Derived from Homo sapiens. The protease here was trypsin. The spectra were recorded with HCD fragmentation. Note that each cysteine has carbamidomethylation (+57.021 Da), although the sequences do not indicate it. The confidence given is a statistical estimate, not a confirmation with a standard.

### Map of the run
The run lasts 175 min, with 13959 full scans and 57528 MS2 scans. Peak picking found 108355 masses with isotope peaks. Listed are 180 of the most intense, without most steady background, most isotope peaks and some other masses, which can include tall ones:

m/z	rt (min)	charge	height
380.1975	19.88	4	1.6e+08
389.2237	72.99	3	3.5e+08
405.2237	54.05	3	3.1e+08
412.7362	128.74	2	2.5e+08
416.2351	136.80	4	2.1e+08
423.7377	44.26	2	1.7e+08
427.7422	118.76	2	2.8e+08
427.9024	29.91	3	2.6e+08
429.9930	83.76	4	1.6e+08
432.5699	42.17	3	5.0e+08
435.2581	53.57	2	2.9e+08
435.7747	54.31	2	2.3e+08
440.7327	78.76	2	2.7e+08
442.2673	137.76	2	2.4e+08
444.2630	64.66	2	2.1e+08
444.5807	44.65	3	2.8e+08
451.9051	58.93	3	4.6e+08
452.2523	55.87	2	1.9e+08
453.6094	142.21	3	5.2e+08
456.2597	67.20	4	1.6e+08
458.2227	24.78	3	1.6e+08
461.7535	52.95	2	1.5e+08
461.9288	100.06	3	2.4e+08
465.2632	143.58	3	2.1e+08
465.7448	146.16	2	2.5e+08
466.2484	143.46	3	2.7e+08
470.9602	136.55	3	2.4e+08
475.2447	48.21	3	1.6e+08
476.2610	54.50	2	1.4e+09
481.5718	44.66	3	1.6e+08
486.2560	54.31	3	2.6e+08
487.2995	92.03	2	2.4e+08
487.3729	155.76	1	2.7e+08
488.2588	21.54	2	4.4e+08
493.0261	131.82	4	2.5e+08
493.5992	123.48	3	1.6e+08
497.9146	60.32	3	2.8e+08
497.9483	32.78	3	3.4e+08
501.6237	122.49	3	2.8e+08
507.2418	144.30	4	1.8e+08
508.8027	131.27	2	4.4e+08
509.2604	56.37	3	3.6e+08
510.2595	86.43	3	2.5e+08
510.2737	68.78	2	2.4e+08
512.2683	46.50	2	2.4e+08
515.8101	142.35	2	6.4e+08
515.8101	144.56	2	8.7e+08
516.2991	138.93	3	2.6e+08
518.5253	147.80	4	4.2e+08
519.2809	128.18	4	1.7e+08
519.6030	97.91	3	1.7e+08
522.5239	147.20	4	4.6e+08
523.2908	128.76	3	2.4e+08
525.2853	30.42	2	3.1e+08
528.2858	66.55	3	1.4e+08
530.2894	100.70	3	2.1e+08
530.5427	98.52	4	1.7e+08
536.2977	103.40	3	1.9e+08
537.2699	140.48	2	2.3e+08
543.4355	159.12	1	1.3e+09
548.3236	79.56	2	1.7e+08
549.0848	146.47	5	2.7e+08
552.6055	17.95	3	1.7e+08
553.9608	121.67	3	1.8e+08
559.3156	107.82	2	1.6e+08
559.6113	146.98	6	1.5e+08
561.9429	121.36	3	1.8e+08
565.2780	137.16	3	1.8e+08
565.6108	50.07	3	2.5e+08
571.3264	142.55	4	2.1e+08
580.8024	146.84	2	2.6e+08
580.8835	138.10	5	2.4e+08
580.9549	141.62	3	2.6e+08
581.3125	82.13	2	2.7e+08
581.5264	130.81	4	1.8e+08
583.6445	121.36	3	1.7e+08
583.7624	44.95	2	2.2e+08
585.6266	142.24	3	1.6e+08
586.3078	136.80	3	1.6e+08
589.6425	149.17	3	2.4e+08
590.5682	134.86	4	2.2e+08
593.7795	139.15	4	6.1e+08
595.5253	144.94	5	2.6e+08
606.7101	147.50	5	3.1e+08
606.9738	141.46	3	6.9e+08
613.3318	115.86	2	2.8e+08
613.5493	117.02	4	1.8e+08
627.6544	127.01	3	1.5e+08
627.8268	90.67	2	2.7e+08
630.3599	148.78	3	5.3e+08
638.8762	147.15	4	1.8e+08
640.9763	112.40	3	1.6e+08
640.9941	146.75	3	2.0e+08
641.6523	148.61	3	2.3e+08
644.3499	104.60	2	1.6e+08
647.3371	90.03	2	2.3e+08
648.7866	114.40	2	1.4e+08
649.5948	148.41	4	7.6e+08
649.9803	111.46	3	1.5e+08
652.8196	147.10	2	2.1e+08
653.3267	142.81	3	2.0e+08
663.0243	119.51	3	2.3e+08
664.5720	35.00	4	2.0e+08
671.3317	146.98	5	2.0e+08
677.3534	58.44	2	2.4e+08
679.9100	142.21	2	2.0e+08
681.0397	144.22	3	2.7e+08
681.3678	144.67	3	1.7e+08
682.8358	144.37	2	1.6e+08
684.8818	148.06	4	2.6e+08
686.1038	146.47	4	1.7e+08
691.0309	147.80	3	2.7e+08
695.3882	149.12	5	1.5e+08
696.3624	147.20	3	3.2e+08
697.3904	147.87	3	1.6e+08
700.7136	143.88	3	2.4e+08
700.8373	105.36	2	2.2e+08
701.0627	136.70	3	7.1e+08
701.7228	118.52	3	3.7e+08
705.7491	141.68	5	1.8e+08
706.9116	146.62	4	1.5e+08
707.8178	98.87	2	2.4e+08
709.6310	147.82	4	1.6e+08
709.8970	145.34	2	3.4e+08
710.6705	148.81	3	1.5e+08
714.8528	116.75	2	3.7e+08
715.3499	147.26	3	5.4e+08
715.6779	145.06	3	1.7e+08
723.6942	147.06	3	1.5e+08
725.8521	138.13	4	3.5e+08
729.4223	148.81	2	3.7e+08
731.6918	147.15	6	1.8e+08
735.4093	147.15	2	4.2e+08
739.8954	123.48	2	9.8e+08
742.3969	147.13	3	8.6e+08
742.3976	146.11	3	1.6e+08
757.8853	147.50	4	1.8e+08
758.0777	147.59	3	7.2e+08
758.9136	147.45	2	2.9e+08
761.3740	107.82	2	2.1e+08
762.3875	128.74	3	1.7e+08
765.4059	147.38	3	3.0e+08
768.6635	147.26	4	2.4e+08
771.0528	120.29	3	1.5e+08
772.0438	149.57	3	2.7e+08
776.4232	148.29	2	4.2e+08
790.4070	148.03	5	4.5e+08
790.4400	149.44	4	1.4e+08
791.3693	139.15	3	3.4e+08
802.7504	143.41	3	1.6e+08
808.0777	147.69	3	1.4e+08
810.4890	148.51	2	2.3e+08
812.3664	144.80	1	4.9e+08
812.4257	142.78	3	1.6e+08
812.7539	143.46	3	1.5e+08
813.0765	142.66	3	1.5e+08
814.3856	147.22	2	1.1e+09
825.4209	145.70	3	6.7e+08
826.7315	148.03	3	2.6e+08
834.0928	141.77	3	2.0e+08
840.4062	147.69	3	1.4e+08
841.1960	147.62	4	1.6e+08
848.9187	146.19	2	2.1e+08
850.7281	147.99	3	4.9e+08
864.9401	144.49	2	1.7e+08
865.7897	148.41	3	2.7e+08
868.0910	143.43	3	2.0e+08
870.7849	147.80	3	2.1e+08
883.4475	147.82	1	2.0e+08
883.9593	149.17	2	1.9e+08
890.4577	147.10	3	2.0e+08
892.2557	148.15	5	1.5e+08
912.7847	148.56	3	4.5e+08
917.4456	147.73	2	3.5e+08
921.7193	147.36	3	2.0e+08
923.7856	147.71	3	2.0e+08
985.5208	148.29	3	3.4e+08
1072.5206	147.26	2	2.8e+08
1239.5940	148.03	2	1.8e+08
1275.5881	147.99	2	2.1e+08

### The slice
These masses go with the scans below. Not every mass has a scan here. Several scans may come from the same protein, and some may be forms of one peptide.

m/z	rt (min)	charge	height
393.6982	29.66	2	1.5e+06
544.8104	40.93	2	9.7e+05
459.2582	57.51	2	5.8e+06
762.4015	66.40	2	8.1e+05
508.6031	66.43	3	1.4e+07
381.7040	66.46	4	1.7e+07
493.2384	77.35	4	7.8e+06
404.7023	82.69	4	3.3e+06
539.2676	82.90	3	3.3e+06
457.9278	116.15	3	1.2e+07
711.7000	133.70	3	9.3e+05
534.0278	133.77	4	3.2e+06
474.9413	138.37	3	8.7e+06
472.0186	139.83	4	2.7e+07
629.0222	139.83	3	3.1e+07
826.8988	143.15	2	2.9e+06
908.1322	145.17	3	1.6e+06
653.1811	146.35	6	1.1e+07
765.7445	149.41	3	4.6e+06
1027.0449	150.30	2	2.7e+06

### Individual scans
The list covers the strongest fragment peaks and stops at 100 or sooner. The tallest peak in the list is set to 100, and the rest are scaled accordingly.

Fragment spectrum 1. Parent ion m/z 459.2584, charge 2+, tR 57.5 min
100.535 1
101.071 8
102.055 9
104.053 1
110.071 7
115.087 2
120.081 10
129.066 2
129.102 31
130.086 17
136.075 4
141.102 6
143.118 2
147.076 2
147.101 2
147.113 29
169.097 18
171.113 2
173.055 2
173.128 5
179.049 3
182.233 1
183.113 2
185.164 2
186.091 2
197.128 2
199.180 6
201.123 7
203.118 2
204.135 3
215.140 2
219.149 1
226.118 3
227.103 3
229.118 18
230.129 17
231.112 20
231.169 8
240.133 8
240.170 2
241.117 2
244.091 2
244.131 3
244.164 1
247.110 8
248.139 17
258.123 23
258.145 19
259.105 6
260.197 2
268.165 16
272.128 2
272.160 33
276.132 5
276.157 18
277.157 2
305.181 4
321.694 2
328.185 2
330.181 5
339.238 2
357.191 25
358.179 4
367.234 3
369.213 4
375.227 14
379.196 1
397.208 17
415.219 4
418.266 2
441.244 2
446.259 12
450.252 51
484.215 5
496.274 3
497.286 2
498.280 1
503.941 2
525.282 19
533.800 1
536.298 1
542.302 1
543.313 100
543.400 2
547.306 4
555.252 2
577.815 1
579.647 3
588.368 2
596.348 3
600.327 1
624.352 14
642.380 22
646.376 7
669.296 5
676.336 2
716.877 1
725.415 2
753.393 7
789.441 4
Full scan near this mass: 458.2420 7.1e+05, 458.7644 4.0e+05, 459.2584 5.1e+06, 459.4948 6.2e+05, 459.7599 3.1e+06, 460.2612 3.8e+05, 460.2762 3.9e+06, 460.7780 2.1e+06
What each peak is: [(147.113, "y1"), (276.157, "y2"), (375.227, "y3"), (446.259, "y4"), (543.313, "y5"), (272.160, "y5(2+)"), (642.380, "y6"), (321.694, "y6(2+)"), (789.441, "y7"), (276.132, "b2"), (129.102, "y1-18"), (130.086, "y1-17"), (258.145, "y2-18"), (258.123, "b2-18"), (259.105, "b2-17"), (357.191, "b3-18"), (358.179, "b3-17"), (525.282, "b5-18"), (624.352, "b6-18"), (753.393, "b7-18"), (101.071, "a1"), (248.139, "a2"), (450.252, "precursor-18(2+)"), (141.102, "internal PA-28"), (143.118, "internal AV-28"), (169.097, "internal PA"), (171.113, "internal AV"), (197.128, "internal VP"), (201.123, "internal VE-28"), (229.118, "internal VE"), (268.165, "internal VPA"), (367.234, "internal VPAV"), (397.208, "internal PAVE"), (102.055, "E immonium"), (120.081, "F immonium")]
Best candidate: QFVPAVEK
Confidence: very high, 99%

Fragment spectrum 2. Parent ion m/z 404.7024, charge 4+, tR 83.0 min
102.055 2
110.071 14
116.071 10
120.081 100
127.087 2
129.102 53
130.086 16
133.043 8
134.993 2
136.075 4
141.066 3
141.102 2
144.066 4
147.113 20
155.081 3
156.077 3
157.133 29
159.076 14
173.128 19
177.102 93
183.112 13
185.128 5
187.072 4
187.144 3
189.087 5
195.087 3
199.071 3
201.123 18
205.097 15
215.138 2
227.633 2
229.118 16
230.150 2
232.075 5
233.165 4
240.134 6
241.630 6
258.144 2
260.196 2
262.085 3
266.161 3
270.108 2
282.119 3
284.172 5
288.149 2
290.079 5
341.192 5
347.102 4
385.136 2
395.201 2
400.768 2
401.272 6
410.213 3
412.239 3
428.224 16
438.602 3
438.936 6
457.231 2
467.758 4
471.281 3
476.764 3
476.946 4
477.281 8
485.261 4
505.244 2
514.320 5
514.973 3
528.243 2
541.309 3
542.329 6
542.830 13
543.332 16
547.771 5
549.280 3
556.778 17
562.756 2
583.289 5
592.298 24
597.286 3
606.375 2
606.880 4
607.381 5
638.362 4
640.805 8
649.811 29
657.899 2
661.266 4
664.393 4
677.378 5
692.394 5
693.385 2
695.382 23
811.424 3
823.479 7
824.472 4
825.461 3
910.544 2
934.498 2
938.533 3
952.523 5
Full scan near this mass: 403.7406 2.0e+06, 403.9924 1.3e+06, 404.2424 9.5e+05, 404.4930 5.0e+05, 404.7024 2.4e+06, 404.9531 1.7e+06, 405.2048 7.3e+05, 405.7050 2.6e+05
What each peak is: [(147.113, "y1"), (284.172, "y2"), (341.192, "y3"), (428.224, "y4"), (541.309, "y5"), (638.362, "y6"), (695.382, "y7"), (823.479, "y8"), (412.239, "y8(2+)"), (952.523, "y9"), (476.764, "y9(2+)"), (556.778, "y10(2+)"), (592.298, "y11(2+)"), (395.201, "y11(3+)"), (649.811, "y12(2+)"), (205.097, "b2"), (129.102, "y1-18"), (130.086, "y1-17"), (266.161, "y2-18"), (410.213, "y4-18"), (677.378, "y7-18"), (467.758, "y9-18(2+)"), (547.771, "y10-18(2+)"), (583.289, "y11-18(2+)"), (640.805, "y12-18(2+)"), (177.102, "a2"), (127.087, "internal GP-28"), (155.081, "internal GP"), (159.076, "internal DA-28"), (173.128, "internal LS-28"), (183.112, "internal LS-18"), (187.072, "internal DA"), (195.087, "internal GH"), (201.123, "internal LS"), (229.118, "internal LD"), (230.150, "internal EK-28"), (232.075, "internal AC"), (240.134, "internal EK-18"), (258.144, "internal EK"), (262.085, "internal CE-28"), (282.119, "internal SGH"), (290.079, "internal CE"), (347.102, "internal DAC"), (102.055, "E immonium"), (110.071, "H immonium"), (120.081, "F immonium"), (133.043, "C(cam) immonium")]
Best candidate: GFLDACEKGPLSGHK
Confidence: very high, 99%

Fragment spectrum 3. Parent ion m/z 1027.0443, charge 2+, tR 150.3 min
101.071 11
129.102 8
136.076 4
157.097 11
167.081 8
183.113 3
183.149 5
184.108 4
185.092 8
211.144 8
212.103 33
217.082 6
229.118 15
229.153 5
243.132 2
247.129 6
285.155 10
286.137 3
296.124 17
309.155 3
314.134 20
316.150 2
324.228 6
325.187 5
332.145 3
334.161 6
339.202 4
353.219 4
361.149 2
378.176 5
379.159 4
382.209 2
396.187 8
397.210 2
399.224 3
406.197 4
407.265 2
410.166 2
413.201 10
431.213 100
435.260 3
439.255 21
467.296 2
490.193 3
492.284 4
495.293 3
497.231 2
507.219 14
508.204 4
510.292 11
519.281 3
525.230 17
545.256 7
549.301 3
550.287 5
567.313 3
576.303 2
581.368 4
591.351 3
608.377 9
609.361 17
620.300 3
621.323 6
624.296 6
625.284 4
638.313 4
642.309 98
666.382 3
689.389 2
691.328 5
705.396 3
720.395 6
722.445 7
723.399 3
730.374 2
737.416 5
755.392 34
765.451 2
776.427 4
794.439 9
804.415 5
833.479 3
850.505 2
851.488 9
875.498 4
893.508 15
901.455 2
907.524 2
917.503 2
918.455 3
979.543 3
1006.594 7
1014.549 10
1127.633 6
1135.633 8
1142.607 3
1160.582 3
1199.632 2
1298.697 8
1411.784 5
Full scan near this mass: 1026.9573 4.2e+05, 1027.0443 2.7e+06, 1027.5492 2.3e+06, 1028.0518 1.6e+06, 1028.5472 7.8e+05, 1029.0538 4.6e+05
What each peak is: [(247.129, "y2"), (334.161, "y3"), (431.213, "y4"), (545.256, "y5"), (642.309, "y6"), (755.392, "y7"), (918.455, "y8"), (1160.582, "y10"), (157.097, "b2"), (285.155, "b3"), (382.209, "b4"), (495.293, "b5"), (608.377, "b6"), (723.399, "b7"), (794.439, "b8"), (893.508, "b9"), (1006.594, "b10"), (1135.633, "b11"), (1298.697, "b12"), (1411.784, "b13"), (229.118, "y2-18"), (316.150, "y3-18"), (413.201, "y4-18"), (624.296, "y6-18"), (625.284, "y6-17"), (591.351, "b6-17"), (705.396, "b7-18"), (776.427, "b8-18"), (875.498, "b9-18"), (129.102, "a2"), (467.296, "a5"), (167.081, "internal PS-18"), (183.149, "internal PL-28"), (184.108, "internal PN-28"), (185.092, "internal PS"), (211.144, "internal PL"), (212.103, "internal PN"), (217.082, "internal SE"), (243.132, "internal LE"), (286.137, "internal DAV"), (296.124, "internal PSE-18"), (309.155, "internal PNP"), (314.134, "internal PSE"), (324.228, "internal PLL"), (325.187, "internal VQP"), (339.202, "internal QPL"), (396.187, "internal PNPS"), (399.224, "internal LDAV"), (406.197, "internal LEY"), (439.255, "internal PLLD"), (510.292, "internal PLLDA"), (519.281, "internal LEYL"), (525.230, "internal PNPSE"), (609.361, "internal PLLDAV"), (101.071, "Q immonium"), (136.076, "Y immonium")]
Best candidate: GVQPLLDAVLEYLPNPSEV
Confidence: very high, 99%

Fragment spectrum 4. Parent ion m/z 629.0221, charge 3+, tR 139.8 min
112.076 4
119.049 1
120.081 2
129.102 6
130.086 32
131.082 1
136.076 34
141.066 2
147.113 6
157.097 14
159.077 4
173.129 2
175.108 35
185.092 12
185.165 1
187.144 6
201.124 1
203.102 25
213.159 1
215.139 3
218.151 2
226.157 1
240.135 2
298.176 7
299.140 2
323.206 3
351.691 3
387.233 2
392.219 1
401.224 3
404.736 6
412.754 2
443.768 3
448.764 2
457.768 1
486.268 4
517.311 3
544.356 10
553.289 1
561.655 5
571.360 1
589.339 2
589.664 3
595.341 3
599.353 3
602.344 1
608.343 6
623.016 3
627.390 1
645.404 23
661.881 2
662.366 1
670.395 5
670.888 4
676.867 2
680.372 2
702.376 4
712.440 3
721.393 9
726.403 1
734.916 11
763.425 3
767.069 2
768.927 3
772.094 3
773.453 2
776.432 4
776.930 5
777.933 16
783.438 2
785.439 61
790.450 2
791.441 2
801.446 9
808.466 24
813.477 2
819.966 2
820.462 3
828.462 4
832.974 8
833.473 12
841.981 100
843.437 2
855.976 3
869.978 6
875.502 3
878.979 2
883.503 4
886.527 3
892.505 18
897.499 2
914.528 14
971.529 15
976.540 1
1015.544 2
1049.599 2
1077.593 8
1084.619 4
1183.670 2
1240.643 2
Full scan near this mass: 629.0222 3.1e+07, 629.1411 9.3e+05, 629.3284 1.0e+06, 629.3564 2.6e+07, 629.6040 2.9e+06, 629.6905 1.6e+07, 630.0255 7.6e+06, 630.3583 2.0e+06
What each peak is: [(147.113, "y1"), (218.151, "y2"), (544.356, "y5"), (645.404, "y6"), (323.206, "y6(2+)"), (808.466, "y7"), (404.736, "y7(2+)"), (971.529, "y8"), (486.268, "y8(2+)"), (1084.619, "y9"), (670.395, "y11(2+)"), (734.916, "y12(2+)"), (785.439, "y13(2+)"), (841.981, "y14(2+)"), (561.655, "y14(3+)"), (892.505, "y15(2+)"), (595.341, "y15(3+)"), (203.102, "b2"), (702.376, "b6"), (351.691, "b6(2+)"), (801.446, "b7"), (401.224, "b7(2+)"), (914.528, "b8"), (457.768, "b8(2+)"), (1077.593, "b9"), (869.978, "b15(2+)"), (129.102, "y1-18"), (130.086, "y1-17"), (201.124, "y2-17"), (627.390, "y6-18"), (790.450, "y7-18"), (791.441, "y7-17"), (661.881, "y11-17(2+)"), (726.403, "y12-17(2+)"), (776.432, "y13-18(2+)"), (776.930, "y13-17(2+)"), (832.974, "y14-18(2+)"), (833.473, "y14-17(2+)"), (883.503, "y15-18(2+)"), (185.092, "b2-18"), (298.176, "b3-18"), (783.438, "b7-18"), (392.219, "b7-18(2+)"), (897.499, "b8-17"), (448.764, "b8-18(2+)"), (175.108, "a2"), (773.453, "a7"), (1049.599, "a9"), (623.016, "precursor-18(3+)"), (131.082, "internal TG-28"), (141.066, "internal TG-18"), (159.077, "internal TG"), (185.165, "internal VL-28"), (187.144, "internal TL-28"), (213.159, "internal VL"), (215.139, "internal TL"), (136.076, "Y immonium")]
Best candidate: TTLTERVLYYTGRIAK
Confidence: very high, 99%

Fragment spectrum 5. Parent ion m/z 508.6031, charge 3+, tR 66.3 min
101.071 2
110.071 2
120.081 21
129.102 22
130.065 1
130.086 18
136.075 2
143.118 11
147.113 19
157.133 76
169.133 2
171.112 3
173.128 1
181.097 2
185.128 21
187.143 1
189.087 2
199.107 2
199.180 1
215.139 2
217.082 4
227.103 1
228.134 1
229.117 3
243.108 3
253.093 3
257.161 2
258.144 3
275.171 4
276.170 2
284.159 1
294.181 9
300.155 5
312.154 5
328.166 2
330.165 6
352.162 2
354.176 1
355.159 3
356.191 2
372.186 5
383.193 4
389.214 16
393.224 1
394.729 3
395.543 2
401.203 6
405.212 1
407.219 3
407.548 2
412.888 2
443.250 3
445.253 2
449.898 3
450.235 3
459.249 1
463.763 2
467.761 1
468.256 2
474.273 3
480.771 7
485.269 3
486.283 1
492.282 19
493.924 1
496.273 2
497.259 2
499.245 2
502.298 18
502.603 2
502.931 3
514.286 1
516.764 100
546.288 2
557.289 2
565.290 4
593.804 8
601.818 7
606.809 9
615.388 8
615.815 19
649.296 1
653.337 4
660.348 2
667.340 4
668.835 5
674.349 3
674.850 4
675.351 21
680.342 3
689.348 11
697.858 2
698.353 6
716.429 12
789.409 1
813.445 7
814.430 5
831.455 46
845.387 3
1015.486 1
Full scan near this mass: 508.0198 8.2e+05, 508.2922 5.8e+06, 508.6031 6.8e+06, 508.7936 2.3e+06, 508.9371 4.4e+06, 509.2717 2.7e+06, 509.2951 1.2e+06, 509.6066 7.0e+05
What each peak is: [(147.113, "y1"), (294.181, "y2"), (492.282, "y4"), (171.112, "b2"), (228.134, "b3"), (394.729, "b7(2+)"), (459.249, "b8(2+)"), (516.764, "b9(2+)"), (565.290, "b10(2+)"), (615.815, "b11(2+)"), (689.348, "b12(2+)"), (129.102, "y1-18"), (130.086, "y1-17"), (276.170, "y2-18"), (474.273, "y4-18"), (668.835, "y11-17(2+)"), (1015.486, "b9-17"), (606.809, "b11-18(2+)"), (680.342, "b12-18(2+)"), (143.118, "a2"), (502.603, "precursor-18(3+)"), (502.931, "precursor-17(3+)"), (120.081, "F immonium")]
Best candidate: GIGRFTREDPTFK
Confidence: very high, 99%

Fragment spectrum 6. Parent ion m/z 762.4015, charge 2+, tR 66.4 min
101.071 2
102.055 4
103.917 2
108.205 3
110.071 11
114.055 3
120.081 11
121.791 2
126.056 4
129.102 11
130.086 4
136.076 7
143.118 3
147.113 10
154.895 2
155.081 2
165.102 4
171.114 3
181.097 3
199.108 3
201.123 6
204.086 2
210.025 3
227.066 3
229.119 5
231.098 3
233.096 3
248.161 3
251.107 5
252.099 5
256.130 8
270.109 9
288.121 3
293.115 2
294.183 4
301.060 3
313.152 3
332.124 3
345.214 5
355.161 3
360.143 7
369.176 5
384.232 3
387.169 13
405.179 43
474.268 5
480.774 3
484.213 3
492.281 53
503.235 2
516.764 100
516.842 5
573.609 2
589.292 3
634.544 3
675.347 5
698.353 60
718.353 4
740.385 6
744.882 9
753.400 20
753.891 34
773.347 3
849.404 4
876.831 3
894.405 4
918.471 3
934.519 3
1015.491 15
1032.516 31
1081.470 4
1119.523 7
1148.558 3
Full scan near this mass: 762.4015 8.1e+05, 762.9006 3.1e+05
Same neutral mass as scan 5, at another charge and at about the same time. Recurring here: that scan's b2, b9(2+), y1, y2 and y4.
What each peak is: [(147.113, "y1"), (294.183, "y2"), (492.281, "y4"), (171.114, "b2"), (384.232, "b4"), (1032.516, "b9"), (516.764, "b9(2+)"), (129.102, "y1-18"), (130.086, "y1-17"), (474.268, "y4-18"), (589.292, "y5-18"), (718.353, "y6-18"), (1015.491, "b9-17"), (143.118, "a2"), (753.400, "precursor-18(2+)"), (753.891, "precursor-17(2+)"), (181.097, "internal PT-18"), (199.108, "internal PT"), (102.055, "E immonium"), (120.081, "F immonium")]
Best candidate: GIGRFTREDPTFK
Confidence: high, 90%

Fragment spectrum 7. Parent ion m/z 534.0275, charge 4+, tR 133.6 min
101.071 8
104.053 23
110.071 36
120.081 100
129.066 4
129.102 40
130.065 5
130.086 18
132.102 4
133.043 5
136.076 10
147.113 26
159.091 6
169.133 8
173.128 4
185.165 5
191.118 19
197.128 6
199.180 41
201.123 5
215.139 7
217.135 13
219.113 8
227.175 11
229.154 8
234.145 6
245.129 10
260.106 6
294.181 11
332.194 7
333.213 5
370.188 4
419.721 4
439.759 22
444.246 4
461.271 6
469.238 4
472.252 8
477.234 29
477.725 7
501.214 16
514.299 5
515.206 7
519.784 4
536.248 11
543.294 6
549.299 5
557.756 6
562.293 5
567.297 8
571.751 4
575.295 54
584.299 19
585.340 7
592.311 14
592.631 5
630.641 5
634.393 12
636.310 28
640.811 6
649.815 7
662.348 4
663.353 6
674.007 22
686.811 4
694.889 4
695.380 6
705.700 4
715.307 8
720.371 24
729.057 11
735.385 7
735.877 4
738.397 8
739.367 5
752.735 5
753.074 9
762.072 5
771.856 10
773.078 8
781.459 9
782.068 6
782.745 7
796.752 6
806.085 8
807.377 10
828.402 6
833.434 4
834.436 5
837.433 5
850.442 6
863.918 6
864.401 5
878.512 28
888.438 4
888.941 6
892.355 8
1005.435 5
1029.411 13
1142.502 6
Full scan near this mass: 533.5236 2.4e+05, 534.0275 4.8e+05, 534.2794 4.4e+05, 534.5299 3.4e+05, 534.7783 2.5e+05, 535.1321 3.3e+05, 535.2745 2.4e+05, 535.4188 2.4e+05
What each peak is: [(147.113, "y1"), (294.181, "y2"), (634.393, "y6"), (781.459, "y7"), (878.512, "y8"), (439.759, "y8(2+)"), (888.438, "y16(2+)"), (592.631, "y16(3+)"), (636.310, "y17(3+)"), (674.007, "y18(3+)"), (227.175, "b2"), (828.402, "b15(2+)"), (129.102, "y1-18"), (130.086, "y1-17"), (461.271, "y4-17"), (543.294, "y10-17(2+)"), (735.385, "y13-18(2+)"), (735.877, "y13-17(2+)"), (199.180, "a2"), (332.194, "internal LAF"), (514.299, "internal PFVGL"), (585.340, "internal PFVGLA"), (104.053, "M immonium"), (110.071, "H immonium"), (120.081, "F immonium"), (888.941, "y16(2+) isotope")]
Best candidate: ILMNSSRDNSHPFVGLAFK
Confidence: very high, 99%

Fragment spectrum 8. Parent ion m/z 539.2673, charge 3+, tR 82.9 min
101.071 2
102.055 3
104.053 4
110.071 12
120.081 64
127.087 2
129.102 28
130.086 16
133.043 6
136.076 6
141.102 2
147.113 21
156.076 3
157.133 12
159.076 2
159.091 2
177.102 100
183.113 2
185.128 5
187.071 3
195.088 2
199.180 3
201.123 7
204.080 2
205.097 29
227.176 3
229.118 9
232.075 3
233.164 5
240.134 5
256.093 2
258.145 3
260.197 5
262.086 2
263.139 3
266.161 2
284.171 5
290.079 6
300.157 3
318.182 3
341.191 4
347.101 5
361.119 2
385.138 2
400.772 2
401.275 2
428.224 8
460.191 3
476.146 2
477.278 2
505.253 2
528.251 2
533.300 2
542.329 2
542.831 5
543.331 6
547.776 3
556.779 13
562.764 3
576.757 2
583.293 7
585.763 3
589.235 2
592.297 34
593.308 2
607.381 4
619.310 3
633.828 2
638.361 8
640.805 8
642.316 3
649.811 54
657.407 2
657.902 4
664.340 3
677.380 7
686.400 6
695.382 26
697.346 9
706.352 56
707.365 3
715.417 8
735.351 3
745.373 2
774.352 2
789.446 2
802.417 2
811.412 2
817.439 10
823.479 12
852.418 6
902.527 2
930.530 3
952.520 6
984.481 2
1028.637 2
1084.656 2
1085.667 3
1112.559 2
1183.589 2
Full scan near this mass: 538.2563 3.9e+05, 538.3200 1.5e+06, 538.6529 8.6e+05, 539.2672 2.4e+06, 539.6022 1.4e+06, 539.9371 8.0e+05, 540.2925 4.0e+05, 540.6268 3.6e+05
Same neutral mass as scan 2, at another charge and at about the same time. The peaks in common include scan 2's y4, y6, y7, y8, y9, y10(2+), y11(2+) and y12(2+).
What each peak is: [(147.113, "y1"), (284.171, "y2"), (341.191, "y3"), (428.224, "y4"), (638.361, "y6"), (695.382, "y7"), (823.479, "y8"), (952.520, "y9"), (1112.559, "y10"), (556.779, "y10(2+)"), (1183.589, "y11"), (592.297, "y11(2+)"), (649.811, "y12(2+)"), (706.352, "y13(2+)"), (205.097, "b2"), (318.182, "b3"), (735.351, "b14(2+)"), (129.102, "y1-18"), (130.086, "y1-17"), (266.161, "y2-18"), (547.776, "y10-18(2+)"), (583.293, "y11-18(2+)"), (640.805, "y12-18(2+)"), (697.346, "y13-18(2+)"), (177.102, "a2"), (159.076, "internal DA-28"), (183.113, "internal LS-18"), (187.071, "internal DA"), (195.088, "internal GH"), (201.123, "internal LS"), (204.080, "internal AC-28"), (229.118, "internal LD"), (232.075, "internal AC"), (240.134, "internal EK-18"), (258.145, "internal EK"), (262.086, "internal CE-28"), (290.079, "internal CE"), (300.157, "internal LDA"), (347.101, "internal DAC"), (361.119, "internal ACE"), (476.146, "internal DACE"), (102.055, "E immonium"), (110.071, "H immonium"), (120.081, "F immonium"), (133.043, "C(cam) immonium")]
Best candidate: GFLDACEKGPLSGHK
Confidence: very high, 99%

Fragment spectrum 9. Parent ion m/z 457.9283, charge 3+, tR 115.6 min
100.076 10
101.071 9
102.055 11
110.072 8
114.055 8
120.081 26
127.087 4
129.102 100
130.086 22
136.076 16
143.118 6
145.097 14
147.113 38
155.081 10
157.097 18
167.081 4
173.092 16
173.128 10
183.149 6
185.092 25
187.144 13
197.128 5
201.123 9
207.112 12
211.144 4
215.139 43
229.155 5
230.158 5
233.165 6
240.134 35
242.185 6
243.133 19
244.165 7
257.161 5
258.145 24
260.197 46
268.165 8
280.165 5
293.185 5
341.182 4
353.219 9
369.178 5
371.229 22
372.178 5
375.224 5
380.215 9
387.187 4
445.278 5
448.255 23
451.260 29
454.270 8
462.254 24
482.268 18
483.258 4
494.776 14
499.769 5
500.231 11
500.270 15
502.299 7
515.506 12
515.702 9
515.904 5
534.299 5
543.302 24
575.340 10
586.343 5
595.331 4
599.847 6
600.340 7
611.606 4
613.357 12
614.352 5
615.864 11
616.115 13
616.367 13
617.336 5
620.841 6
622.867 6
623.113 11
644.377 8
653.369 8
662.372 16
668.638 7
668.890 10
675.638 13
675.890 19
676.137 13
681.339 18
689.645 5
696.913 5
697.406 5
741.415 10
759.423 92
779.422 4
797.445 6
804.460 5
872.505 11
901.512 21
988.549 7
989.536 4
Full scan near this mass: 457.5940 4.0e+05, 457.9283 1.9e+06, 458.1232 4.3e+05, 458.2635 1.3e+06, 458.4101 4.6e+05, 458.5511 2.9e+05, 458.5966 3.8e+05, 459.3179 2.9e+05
What each peak is: [(147.113, "y1"), (260.197, "y2"), (375.224, "y3"), (462.254, "y4"), (575.340, "y5"), (662.372, "y6"), (759.423, "y7"), (380.215, "y7(2+)"), (872.505, "y8"), (243.133, "b2"), (372.178, "b3"), (500.270, "b4"), (613.357, "b5"), (797.445, "b7"), (129.102, "y1-18"), (130.086, "y1-17"), (242.185, "y2-18"), (741.415, "y7-18"), (620.841, "y11-18(2+)"), (779.422, "b7-18"), (215.139, "a2"), (353.219, "internal EKI-18"), (369.178, "internal EEK-18"), (371.229, "internal EKI"), (387.187, "internal EEK"), (500.231, "internal PSISD"), (102.055, "E immonium")]
Best candidate: LEEKIPSISDLK
Confidence: very high, 99%

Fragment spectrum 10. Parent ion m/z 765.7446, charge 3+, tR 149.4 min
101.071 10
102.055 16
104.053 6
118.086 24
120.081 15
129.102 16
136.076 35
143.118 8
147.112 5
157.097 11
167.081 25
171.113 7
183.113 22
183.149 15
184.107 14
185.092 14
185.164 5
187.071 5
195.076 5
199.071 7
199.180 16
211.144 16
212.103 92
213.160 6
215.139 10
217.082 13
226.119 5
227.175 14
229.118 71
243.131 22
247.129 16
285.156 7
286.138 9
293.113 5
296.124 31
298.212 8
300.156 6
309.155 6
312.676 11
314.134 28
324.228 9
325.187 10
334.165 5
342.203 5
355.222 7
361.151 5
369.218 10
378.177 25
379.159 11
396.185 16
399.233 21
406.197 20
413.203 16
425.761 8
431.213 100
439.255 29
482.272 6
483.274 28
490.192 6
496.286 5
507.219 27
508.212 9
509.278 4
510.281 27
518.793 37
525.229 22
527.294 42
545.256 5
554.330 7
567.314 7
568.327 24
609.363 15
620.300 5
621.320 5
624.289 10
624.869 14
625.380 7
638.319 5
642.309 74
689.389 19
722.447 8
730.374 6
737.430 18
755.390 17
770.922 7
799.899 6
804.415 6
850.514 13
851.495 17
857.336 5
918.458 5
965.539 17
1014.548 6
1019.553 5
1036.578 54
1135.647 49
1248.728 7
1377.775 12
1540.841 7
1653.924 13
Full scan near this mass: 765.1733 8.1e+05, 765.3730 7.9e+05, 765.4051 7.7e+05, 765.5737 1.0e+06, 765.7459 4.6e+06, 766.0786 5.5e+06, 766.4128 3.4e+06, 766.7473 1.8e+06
Compared with scan 3, the neutral mass is about 242.14 Da heavier. Shared peaks include that scan's y2, y4, y5, y6, y7 and y8. Moved by the same mass: scan 3's b2 to 399.233 (b4 here), b3 to 527.294 (b5 here), b5 to 737.430 (b7 here), b6 to 850.514 (b8 here), b7 to 965.539 (b9 here).
What each peak is: [(118.086, "y1"), (247.129, "y2"), (431.213, "y4"), (545.256, "y5"), (642.309, "y6"), (755.390, "y7"), (918.458, "y8"), (399.233, "b4"), (527.294, "b5"), (312.676, "b6(2+)"), (737.430, "b7"), (369.218, "b7(2+)"), (850.514, "b8"), (425.761, "b8(2+)"), (965.539, "b9"), (483.274, "b9(2+)"), (1036.578, "b10"), (518.793, "b10(2+)"), (1135.647, "b11"), (568.327, "b11(2+)"), (1248.728, "b12"), (624.869, "b12(2+)"), (1377.775, "b13"), (689.389, "b13(2+)"), (1540.841, "b14"), (770.922, "b14(2+)"), (1653.924, "b15"), (229.118, "y2-18"), (413.203, "y4-18"), (226.119, "b2-17"), (509.278, "b5-18"), (1019.553, "b10-17"), (510.281, "b10-17(2+)"), (129.102, "internal GV-28"), (143.118, "internal AV-28"), (157.097, "internal GV"), (167.081, "internal PS-18"), (171.113, "internal AV"), (183.149, "internal PL-28"), (184.107, "internal PN-28"), (185.092, "internal PS"), (185.164, "internal VL-28"), (187.071, "internal DA"), (199.071, "internal SE-18"), (199.180, "internal LL-28"), (211.144, "internal PL"), (212.103, "internal PN"), (213.160, "internal VL"), (217.082, "internal SE"), (227.175, "internal LL"), (285.156, "internal GVQ"), (286.138, "internal DAV"), (293.113, "internal EY"), (296.124, "internal PSE-18"), (300.156, "internal LDA"), (309.155, "internal PNP"), (314.134, "internal PSE"), (324.228, "internal PLL"), (325.187, "internal VQP"), (342.203, "internal LLD"), (396.185, "internal PNPS"), (406.197, "internal LEY"), (439.255, "internal PLLD"), (525.229, "internal PNPSE"), (609.363, "internal PLLDAV"), (101.071, "Q immonium"), (102.055, "E immonium"), (136.076, "Y immonium")]
Best candidate: NKGVQPLLDAVLEYLPNPSEV
Confidence: very high, 99%

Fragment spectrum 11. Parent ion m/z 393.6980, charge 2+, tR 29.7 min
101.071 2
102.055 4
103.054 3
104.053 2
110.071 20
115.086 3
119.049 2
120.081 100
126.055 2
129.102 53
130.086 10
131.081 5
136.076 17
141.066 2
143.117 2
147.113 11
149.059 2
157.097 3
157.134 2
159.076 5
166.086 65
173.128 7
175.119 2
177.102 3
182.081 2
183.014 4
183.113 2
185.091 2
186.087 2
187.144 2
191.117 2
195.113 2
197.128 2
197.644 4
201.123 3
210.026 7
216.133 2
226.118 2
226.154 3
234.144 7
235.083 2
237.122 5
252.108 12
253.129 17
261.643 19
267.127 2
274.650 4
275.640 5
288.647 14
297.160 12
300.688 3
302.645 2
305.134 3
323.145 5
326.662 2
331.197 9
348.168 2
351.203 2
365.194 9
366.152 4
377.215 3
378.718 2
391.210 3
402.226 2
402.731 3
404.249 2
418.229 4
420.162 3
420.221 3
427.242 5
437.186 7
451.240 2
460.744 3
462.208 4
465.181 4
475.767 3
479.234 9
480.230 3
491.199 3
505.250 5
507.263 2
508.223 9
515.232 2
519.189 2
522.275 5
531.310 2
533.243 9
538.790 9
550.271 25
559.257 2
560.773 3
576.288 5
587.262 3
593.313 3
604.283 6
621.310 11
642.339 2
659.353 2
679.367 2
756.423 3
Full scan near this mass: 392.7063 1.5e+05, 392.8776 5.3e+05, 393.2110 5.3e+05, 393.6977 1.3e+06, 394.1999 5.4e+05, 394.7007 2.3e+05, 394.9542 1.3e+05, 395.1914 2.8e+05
What each peak is: [(166.086, "y1"), (237.122, "y2"), (559.257, "y5"), (365.194, "b3"), (479.234, "b4"), (550.271, "b5"), (275.640, "b5(2+)"), (621.310, "b6"), (348.168, "b3-17"), (462.208, "b4-17"), (533.243, "b5-17"), (267.127, "b5-17(2+)"), (604.283, "b6-17"), (302.645, "b6-17(2+)"), (451.240, "a4"), (522.275, "a5"), (593.313, "a6"), (186.087, "internal NA"), (252.108, "internal NH"), (323.145, "internal HNA"), (366.152, "internal NHN"), (437.186, "internal NHNA"), (110.071, "H immonium"), (120.081, "F immonium")]
Best candidate: LNHNAAF
Confidence: high, 90%

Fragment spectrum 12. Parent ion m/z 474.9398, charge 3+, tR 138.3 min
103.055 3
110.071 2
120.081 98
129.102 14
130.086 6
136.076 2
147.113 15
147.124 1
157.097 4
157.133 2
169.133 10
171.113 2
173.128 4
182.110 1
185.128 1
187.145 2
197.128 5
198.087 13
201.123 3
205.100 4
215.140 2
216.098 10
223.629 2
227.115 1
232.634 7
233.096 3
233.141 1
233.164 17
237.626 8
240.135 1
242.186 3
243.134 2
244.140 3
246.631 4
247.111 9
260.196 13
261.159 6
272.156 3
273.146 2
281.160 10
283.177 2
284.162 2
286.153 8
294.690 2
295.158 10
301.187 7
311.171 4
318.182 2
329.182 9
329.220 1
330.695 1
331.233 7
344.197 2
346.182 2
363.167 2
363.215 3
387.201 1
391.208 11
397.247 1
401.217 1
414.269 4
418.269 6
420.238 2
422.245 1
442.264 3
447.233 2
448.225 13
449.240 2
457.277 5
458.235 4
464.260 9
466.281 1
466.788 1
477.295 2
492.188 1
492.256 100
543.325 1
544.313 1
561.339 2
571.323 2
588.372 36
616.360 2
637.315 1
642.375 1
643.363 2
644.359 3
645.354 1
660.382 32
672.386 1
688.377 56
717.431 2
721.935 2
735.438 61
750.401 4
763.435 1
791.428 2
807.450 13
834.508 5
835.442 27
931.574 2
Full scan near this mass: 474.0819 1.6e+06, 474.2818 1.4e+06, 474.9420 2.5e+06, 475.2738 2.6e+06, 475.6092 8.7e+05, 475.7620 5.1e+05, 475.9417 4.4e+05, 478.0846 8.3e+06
What each peak is: [(147.113, "y1"), (260.196, "y2"), (331.233, "y3"), (418.269, "y4"), (588.372, "y6"), (294.690, "y6(2+)"), (735.438, "y7"), (834.508, "y8"), (466.281, "y9(2+)"), (244.140, "b2"), (391.208, "b3"), (492.256, "b4"), (246.631, "b4(2+)"), (295.158, "b5(2+)"), (688.377, "b6"), (835.442, "b7"), (129.102, "y1-18"), (130.086, "y1-17"), (242.186, "y2-18"), (201.123, "y4-17(2+)"), (457.277, "y5-18"), (717.431, "y7-18"), (227.115, "b2-17"), (237.626, "b4-18(2+)"), (286.153, "b5-18(2+)"), (363.215, "a3"), (464.260, "a4"), (660.382, "a6"), (807.450, "a7"), (157.133, "internal AL-28"), (169.133, "internal PV-28"), (171.113, "internal LG"), (185.128, "internal AL"), (197.128, "internal PV"), (198.087, "internal GSA-18"), (216.098, "internal GSA"), (233.164, "internal FL-28"), (261.159, "internal FL"), (318.182, "internal FLG"), (329.182, "internal LGSA"), (344.197, "internal PVF"), (120.081, "F immonium")]
Best candidate: RSFTPVFLGSALK
Confidence: very high, 99%

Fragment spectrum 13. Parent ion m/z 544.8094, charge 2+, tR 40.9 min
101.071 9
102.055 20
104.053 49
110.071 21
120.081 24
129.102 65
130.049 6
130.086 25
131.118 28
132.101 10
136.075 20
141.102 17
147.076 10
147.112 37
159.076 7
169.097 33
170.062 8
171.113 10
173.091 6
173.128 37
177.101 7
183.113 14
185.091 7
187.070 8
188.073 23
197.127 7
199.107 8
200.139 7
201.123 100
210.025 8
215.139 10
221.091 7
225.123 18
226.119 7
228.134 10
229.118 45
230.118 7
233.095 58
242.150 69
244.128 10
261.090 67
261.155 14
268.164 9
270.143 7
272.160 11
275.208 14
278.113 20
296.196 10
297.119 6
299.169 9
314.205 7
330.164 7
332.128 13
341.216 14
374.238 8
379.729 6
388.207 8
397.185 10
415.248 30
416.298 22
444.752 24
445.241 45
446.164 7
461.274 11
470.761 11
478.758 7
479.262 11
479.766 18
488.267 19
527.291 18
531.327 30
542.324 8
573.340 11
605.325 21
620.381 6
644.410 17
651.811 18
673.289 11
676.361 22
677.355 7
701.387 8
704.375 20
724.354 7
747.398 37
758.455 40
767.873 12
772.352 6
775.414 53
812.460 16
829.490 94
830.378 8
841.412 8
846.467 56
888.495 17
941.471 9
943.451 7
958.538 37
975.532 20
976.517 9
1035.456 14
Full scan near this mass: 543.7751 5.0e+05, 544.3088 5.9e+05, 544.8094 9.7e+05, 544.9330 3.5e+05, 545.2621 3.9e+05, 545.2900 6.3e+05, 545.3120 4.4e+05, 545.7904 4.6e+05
What each peak is: [(147.112, "y1"), (261.155, "y2"), (445.241, "y4"), (573.340, "y5"), (704.375, "y6"), (775.414, "y7"), (388.207, "y7(2+)"), (888.495, "y8"), (444.752, "y8(2+)"), (975.532, "y9"), (488.267, "y9(2+)"), (201.123, "b2"), (314.205, "b3"), (129.102, "y1-18"), (130.086, "y1-17"), (244.128, "y2-17"), (479.262, "y9-18(2+)"), (183.113, "b2-18"), (296.196, "b3-18"), (173.128, "a2"), (272.160, "internal SIA"), (104.053, "M immonium")]
Best candidate: ISIAMKPSNK
Confidence: very high, 99%

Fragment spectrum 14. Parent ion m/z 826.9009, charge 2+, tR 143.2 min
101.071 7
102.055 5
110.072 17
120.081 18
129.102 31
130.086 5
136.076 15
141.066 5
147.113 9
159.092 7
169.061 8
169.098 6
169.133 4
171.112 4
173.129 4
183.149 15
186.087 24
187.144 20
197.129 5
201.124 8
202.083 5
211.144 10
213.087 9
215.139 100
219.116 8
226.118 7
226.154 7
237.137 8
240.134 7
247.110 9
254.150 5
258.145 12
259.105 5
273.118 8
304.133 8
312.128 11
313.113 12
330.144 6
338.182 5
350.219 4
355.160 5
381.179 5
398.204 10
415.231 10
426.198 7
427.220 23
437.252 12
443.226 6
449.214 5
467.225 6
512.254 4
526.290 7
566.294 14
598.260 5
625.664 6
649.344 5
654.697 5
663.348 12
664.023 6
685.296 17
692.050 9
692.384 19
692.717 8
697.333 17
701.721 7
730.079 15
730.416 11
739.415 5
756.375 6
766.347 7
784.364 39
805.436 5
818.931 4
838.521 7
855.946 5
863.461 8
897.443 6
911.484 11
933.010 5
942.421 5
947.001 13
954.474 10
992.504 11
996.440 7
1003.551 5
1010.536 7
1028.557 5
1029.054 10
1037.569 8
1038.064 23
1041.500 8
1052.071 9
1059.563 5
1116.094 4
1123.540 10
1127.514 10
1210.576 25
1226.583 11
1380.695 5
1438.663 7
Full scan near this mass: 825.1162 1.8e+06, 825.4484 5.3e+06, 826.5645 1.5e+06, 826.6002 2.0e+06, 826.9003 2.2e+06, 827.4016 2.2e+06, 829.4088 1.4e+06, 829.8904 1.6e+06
What each peak is: [(215.139, "y2"), (427.220, "y4"), (526.290, "y5"), (663.348, "y6"), (863.461, "y8"), (992.504, "y9"), (1123.540, "y10"), (1210.576, "y11"), (1380.695, "y13"), (186.087, "b2"), (273.118, "b3"), (330.144, "b4"), (443.226, "b5"), (1127.514, "b11"), (1226.583, "b12"), (1438.663, "b14"), (197.129, "y2-18"), (169.061, "b2-17"), (312.128, "b4-18"), (313.113, "b4-17"), (426.198, "b5-17"), (415.231, "a5"), (240.134, "internal SGL-18"), (258.145, "internal SGL"), (259.105, "internal NSG"), (338.182, "internal SIH"), (350.219, "internal IHV"), (437.252, "internal SIHV"), (449.214, "internal HVPD"), (467.225, "internal ESIH"), (102.055, "E immonium"), (110.072, "H immonium")]
Best candidate: ANSGLSMESIHVPDPV
Confidence: very high, 99%

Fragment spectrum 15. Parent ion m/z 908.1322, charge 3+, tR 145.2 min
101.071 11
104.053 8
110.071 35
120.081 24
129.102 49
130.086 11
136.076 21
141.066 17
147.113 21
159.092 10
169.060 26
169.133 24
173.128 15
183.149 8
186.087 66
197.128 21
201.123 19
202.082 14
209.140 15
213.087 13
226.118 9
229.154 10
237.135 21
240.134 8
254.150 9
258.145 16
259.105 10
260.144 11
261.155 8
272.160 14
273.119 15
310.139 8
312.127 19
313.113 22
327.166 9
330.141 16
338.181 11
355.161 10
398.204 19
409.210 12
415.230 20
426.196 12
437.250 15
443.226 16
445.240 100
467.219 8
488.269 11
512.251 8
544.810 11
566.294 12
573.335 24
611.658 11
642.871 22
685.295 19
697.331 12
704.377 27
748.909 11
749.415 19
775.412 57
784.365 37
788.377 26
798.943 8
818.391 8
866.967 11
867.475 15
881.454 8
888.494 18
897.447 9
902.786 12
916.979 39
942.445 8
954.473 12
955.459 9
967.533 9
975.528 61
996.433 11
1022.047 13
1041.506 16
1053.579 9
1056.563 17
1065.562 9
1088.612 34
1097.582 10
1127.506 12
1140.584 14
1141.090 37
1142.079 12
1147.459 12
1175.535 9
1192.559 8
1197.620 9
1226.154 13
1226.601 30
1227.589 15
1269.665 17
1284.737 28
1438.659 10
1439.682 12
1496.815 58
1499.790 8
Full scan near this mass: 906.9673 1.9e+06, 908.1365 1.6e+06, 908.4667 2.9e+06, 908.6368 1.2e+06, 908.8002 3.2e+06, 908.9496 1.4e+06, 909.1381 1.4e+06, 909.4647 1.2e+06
Against scan 14, the neutral mass is about 1069.59 Da heavier. The peaks in common include that scan's b2, b3, b4, b5, b11 and b14. Shifted by that mass: scan 14's y2 to 1284.737 (y12 here), y4 to 1496.815 (y14 here).
What each peak is: [(147.113, "y1"), (261.155, "y2"), (445.240, "y4"), (573.335, "y5"), (704.377, "y6"), (775.412, "y7"), (888.494, "y8"), (975.528, "y9"), (488.269, "y9(2+)"), (1088.612, "y10"), (544.810, "y10(2+)"), (1284.737, "y12"), (642.871, "y12(2+)"), (1496.815, "y14"), (748.909, "y14(2+)"), (866.967, "y16(2+)"), (1140.584, "y21(2+)"), (186.087, "b2"), (273.119, "b3"), (330.141, "b4"), (443.226, "b5"), (1127.506, "b11"), (1438.659, "b14"), (129.102, "y1-18"), (130.086, "y1-17"), (169.060, "b2-17"), (312.127, "b4-18"), (313.113, "b4-17"), (426.196, "b5-17"), (512.251, "b6-18"), (415.230, "a5"), (169.133, "internal VP-28"), (173.128, "internal LS-28"), (197.128, "internal VP"), (201.123, "internal LS"), (202.082, "internal NS"), (209.140, "internal HV-28"), (213.087, "internal PD"), (237.135, "internal HV"), (240.134, "internal SGL-18"), (254.150, "internal SIA-18"), (258.145, "internal SGL"), (259.105, "internal NSG"), (260.144, "internal MK"), (272.160, "internal SIA"), (310.139, "internal PDP"), (338.181, "internal SIH"), (409.210, "internal VPDP"), (437.250, "internal SIHV"), (104.053, "M immonium"), (110.071, "H immonium"), (749.415, "y14(2+) isotope"), (867.475, "y16(2+) isotope")]
Best candidate: ANSGLSMESIHVPDPVISIAMKPSNK
Confidence: very high, 99%

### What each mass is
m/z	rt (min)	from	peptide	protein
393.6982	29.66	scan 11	LNHNAAF	GFM1
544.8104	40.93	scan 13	ISIAMKPSNK	GFM1
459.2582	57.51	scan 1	QFVPAVEK	GFM1
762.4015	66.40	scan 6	GIGRFTREDPTFK	GFM1
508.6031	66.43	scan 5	GIGRFTREDPTFK	GFM1
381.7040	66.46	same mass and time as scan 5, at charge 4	GIGRFTREDPTFK	GFM1
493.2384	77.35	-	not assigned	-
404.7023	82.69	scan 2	GFLDACEKGPLSGHK	GFM1
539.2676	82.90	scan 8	GFLDACEKGPLSGHK	GFM1
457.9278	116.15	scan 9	LEEKIPSISDLK	GFM1
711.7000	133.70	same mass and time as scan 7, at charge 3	ILMNSSRDNSHPFVGLAFK	GFM1
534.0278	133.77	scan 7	ILMNSSRDNSHPFVGLAFK	GFM1
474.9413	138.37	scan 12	RSFTPVFLGSALK	GFM1
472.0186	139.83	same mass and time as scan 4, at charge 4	TTLTERVLYYTGRIAK	GFM1
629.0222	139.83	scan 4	TTLTERVLYYTGRIAK	GFM1
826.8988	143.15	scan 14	ANSGLSMESIHVPDPV	GFM1
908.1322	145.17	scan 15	ANSGLSMESIHVPDPVISIAMKPSNK	GFM1
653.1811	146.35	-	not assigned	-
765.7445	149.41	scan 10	NKGVQPLLDAVLEYLPNPSEV	GFM1
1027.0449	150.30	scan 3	GVQPLLDAVLEYLPNPSEV	GFM1

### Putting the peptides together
- Scans 1, 2, 3, 4, 5, 6, 7, 8, 9, 10, 11, 12, 13, 14 and 15: 13 peptides of Elongation factor G, mitochondrial (GFM1, Q96RP9). These scans cover residues 60-75, 194-200, 269-280, 290-323, 341-359, 435-460, 469-481 and 581-603 of its 751 residues.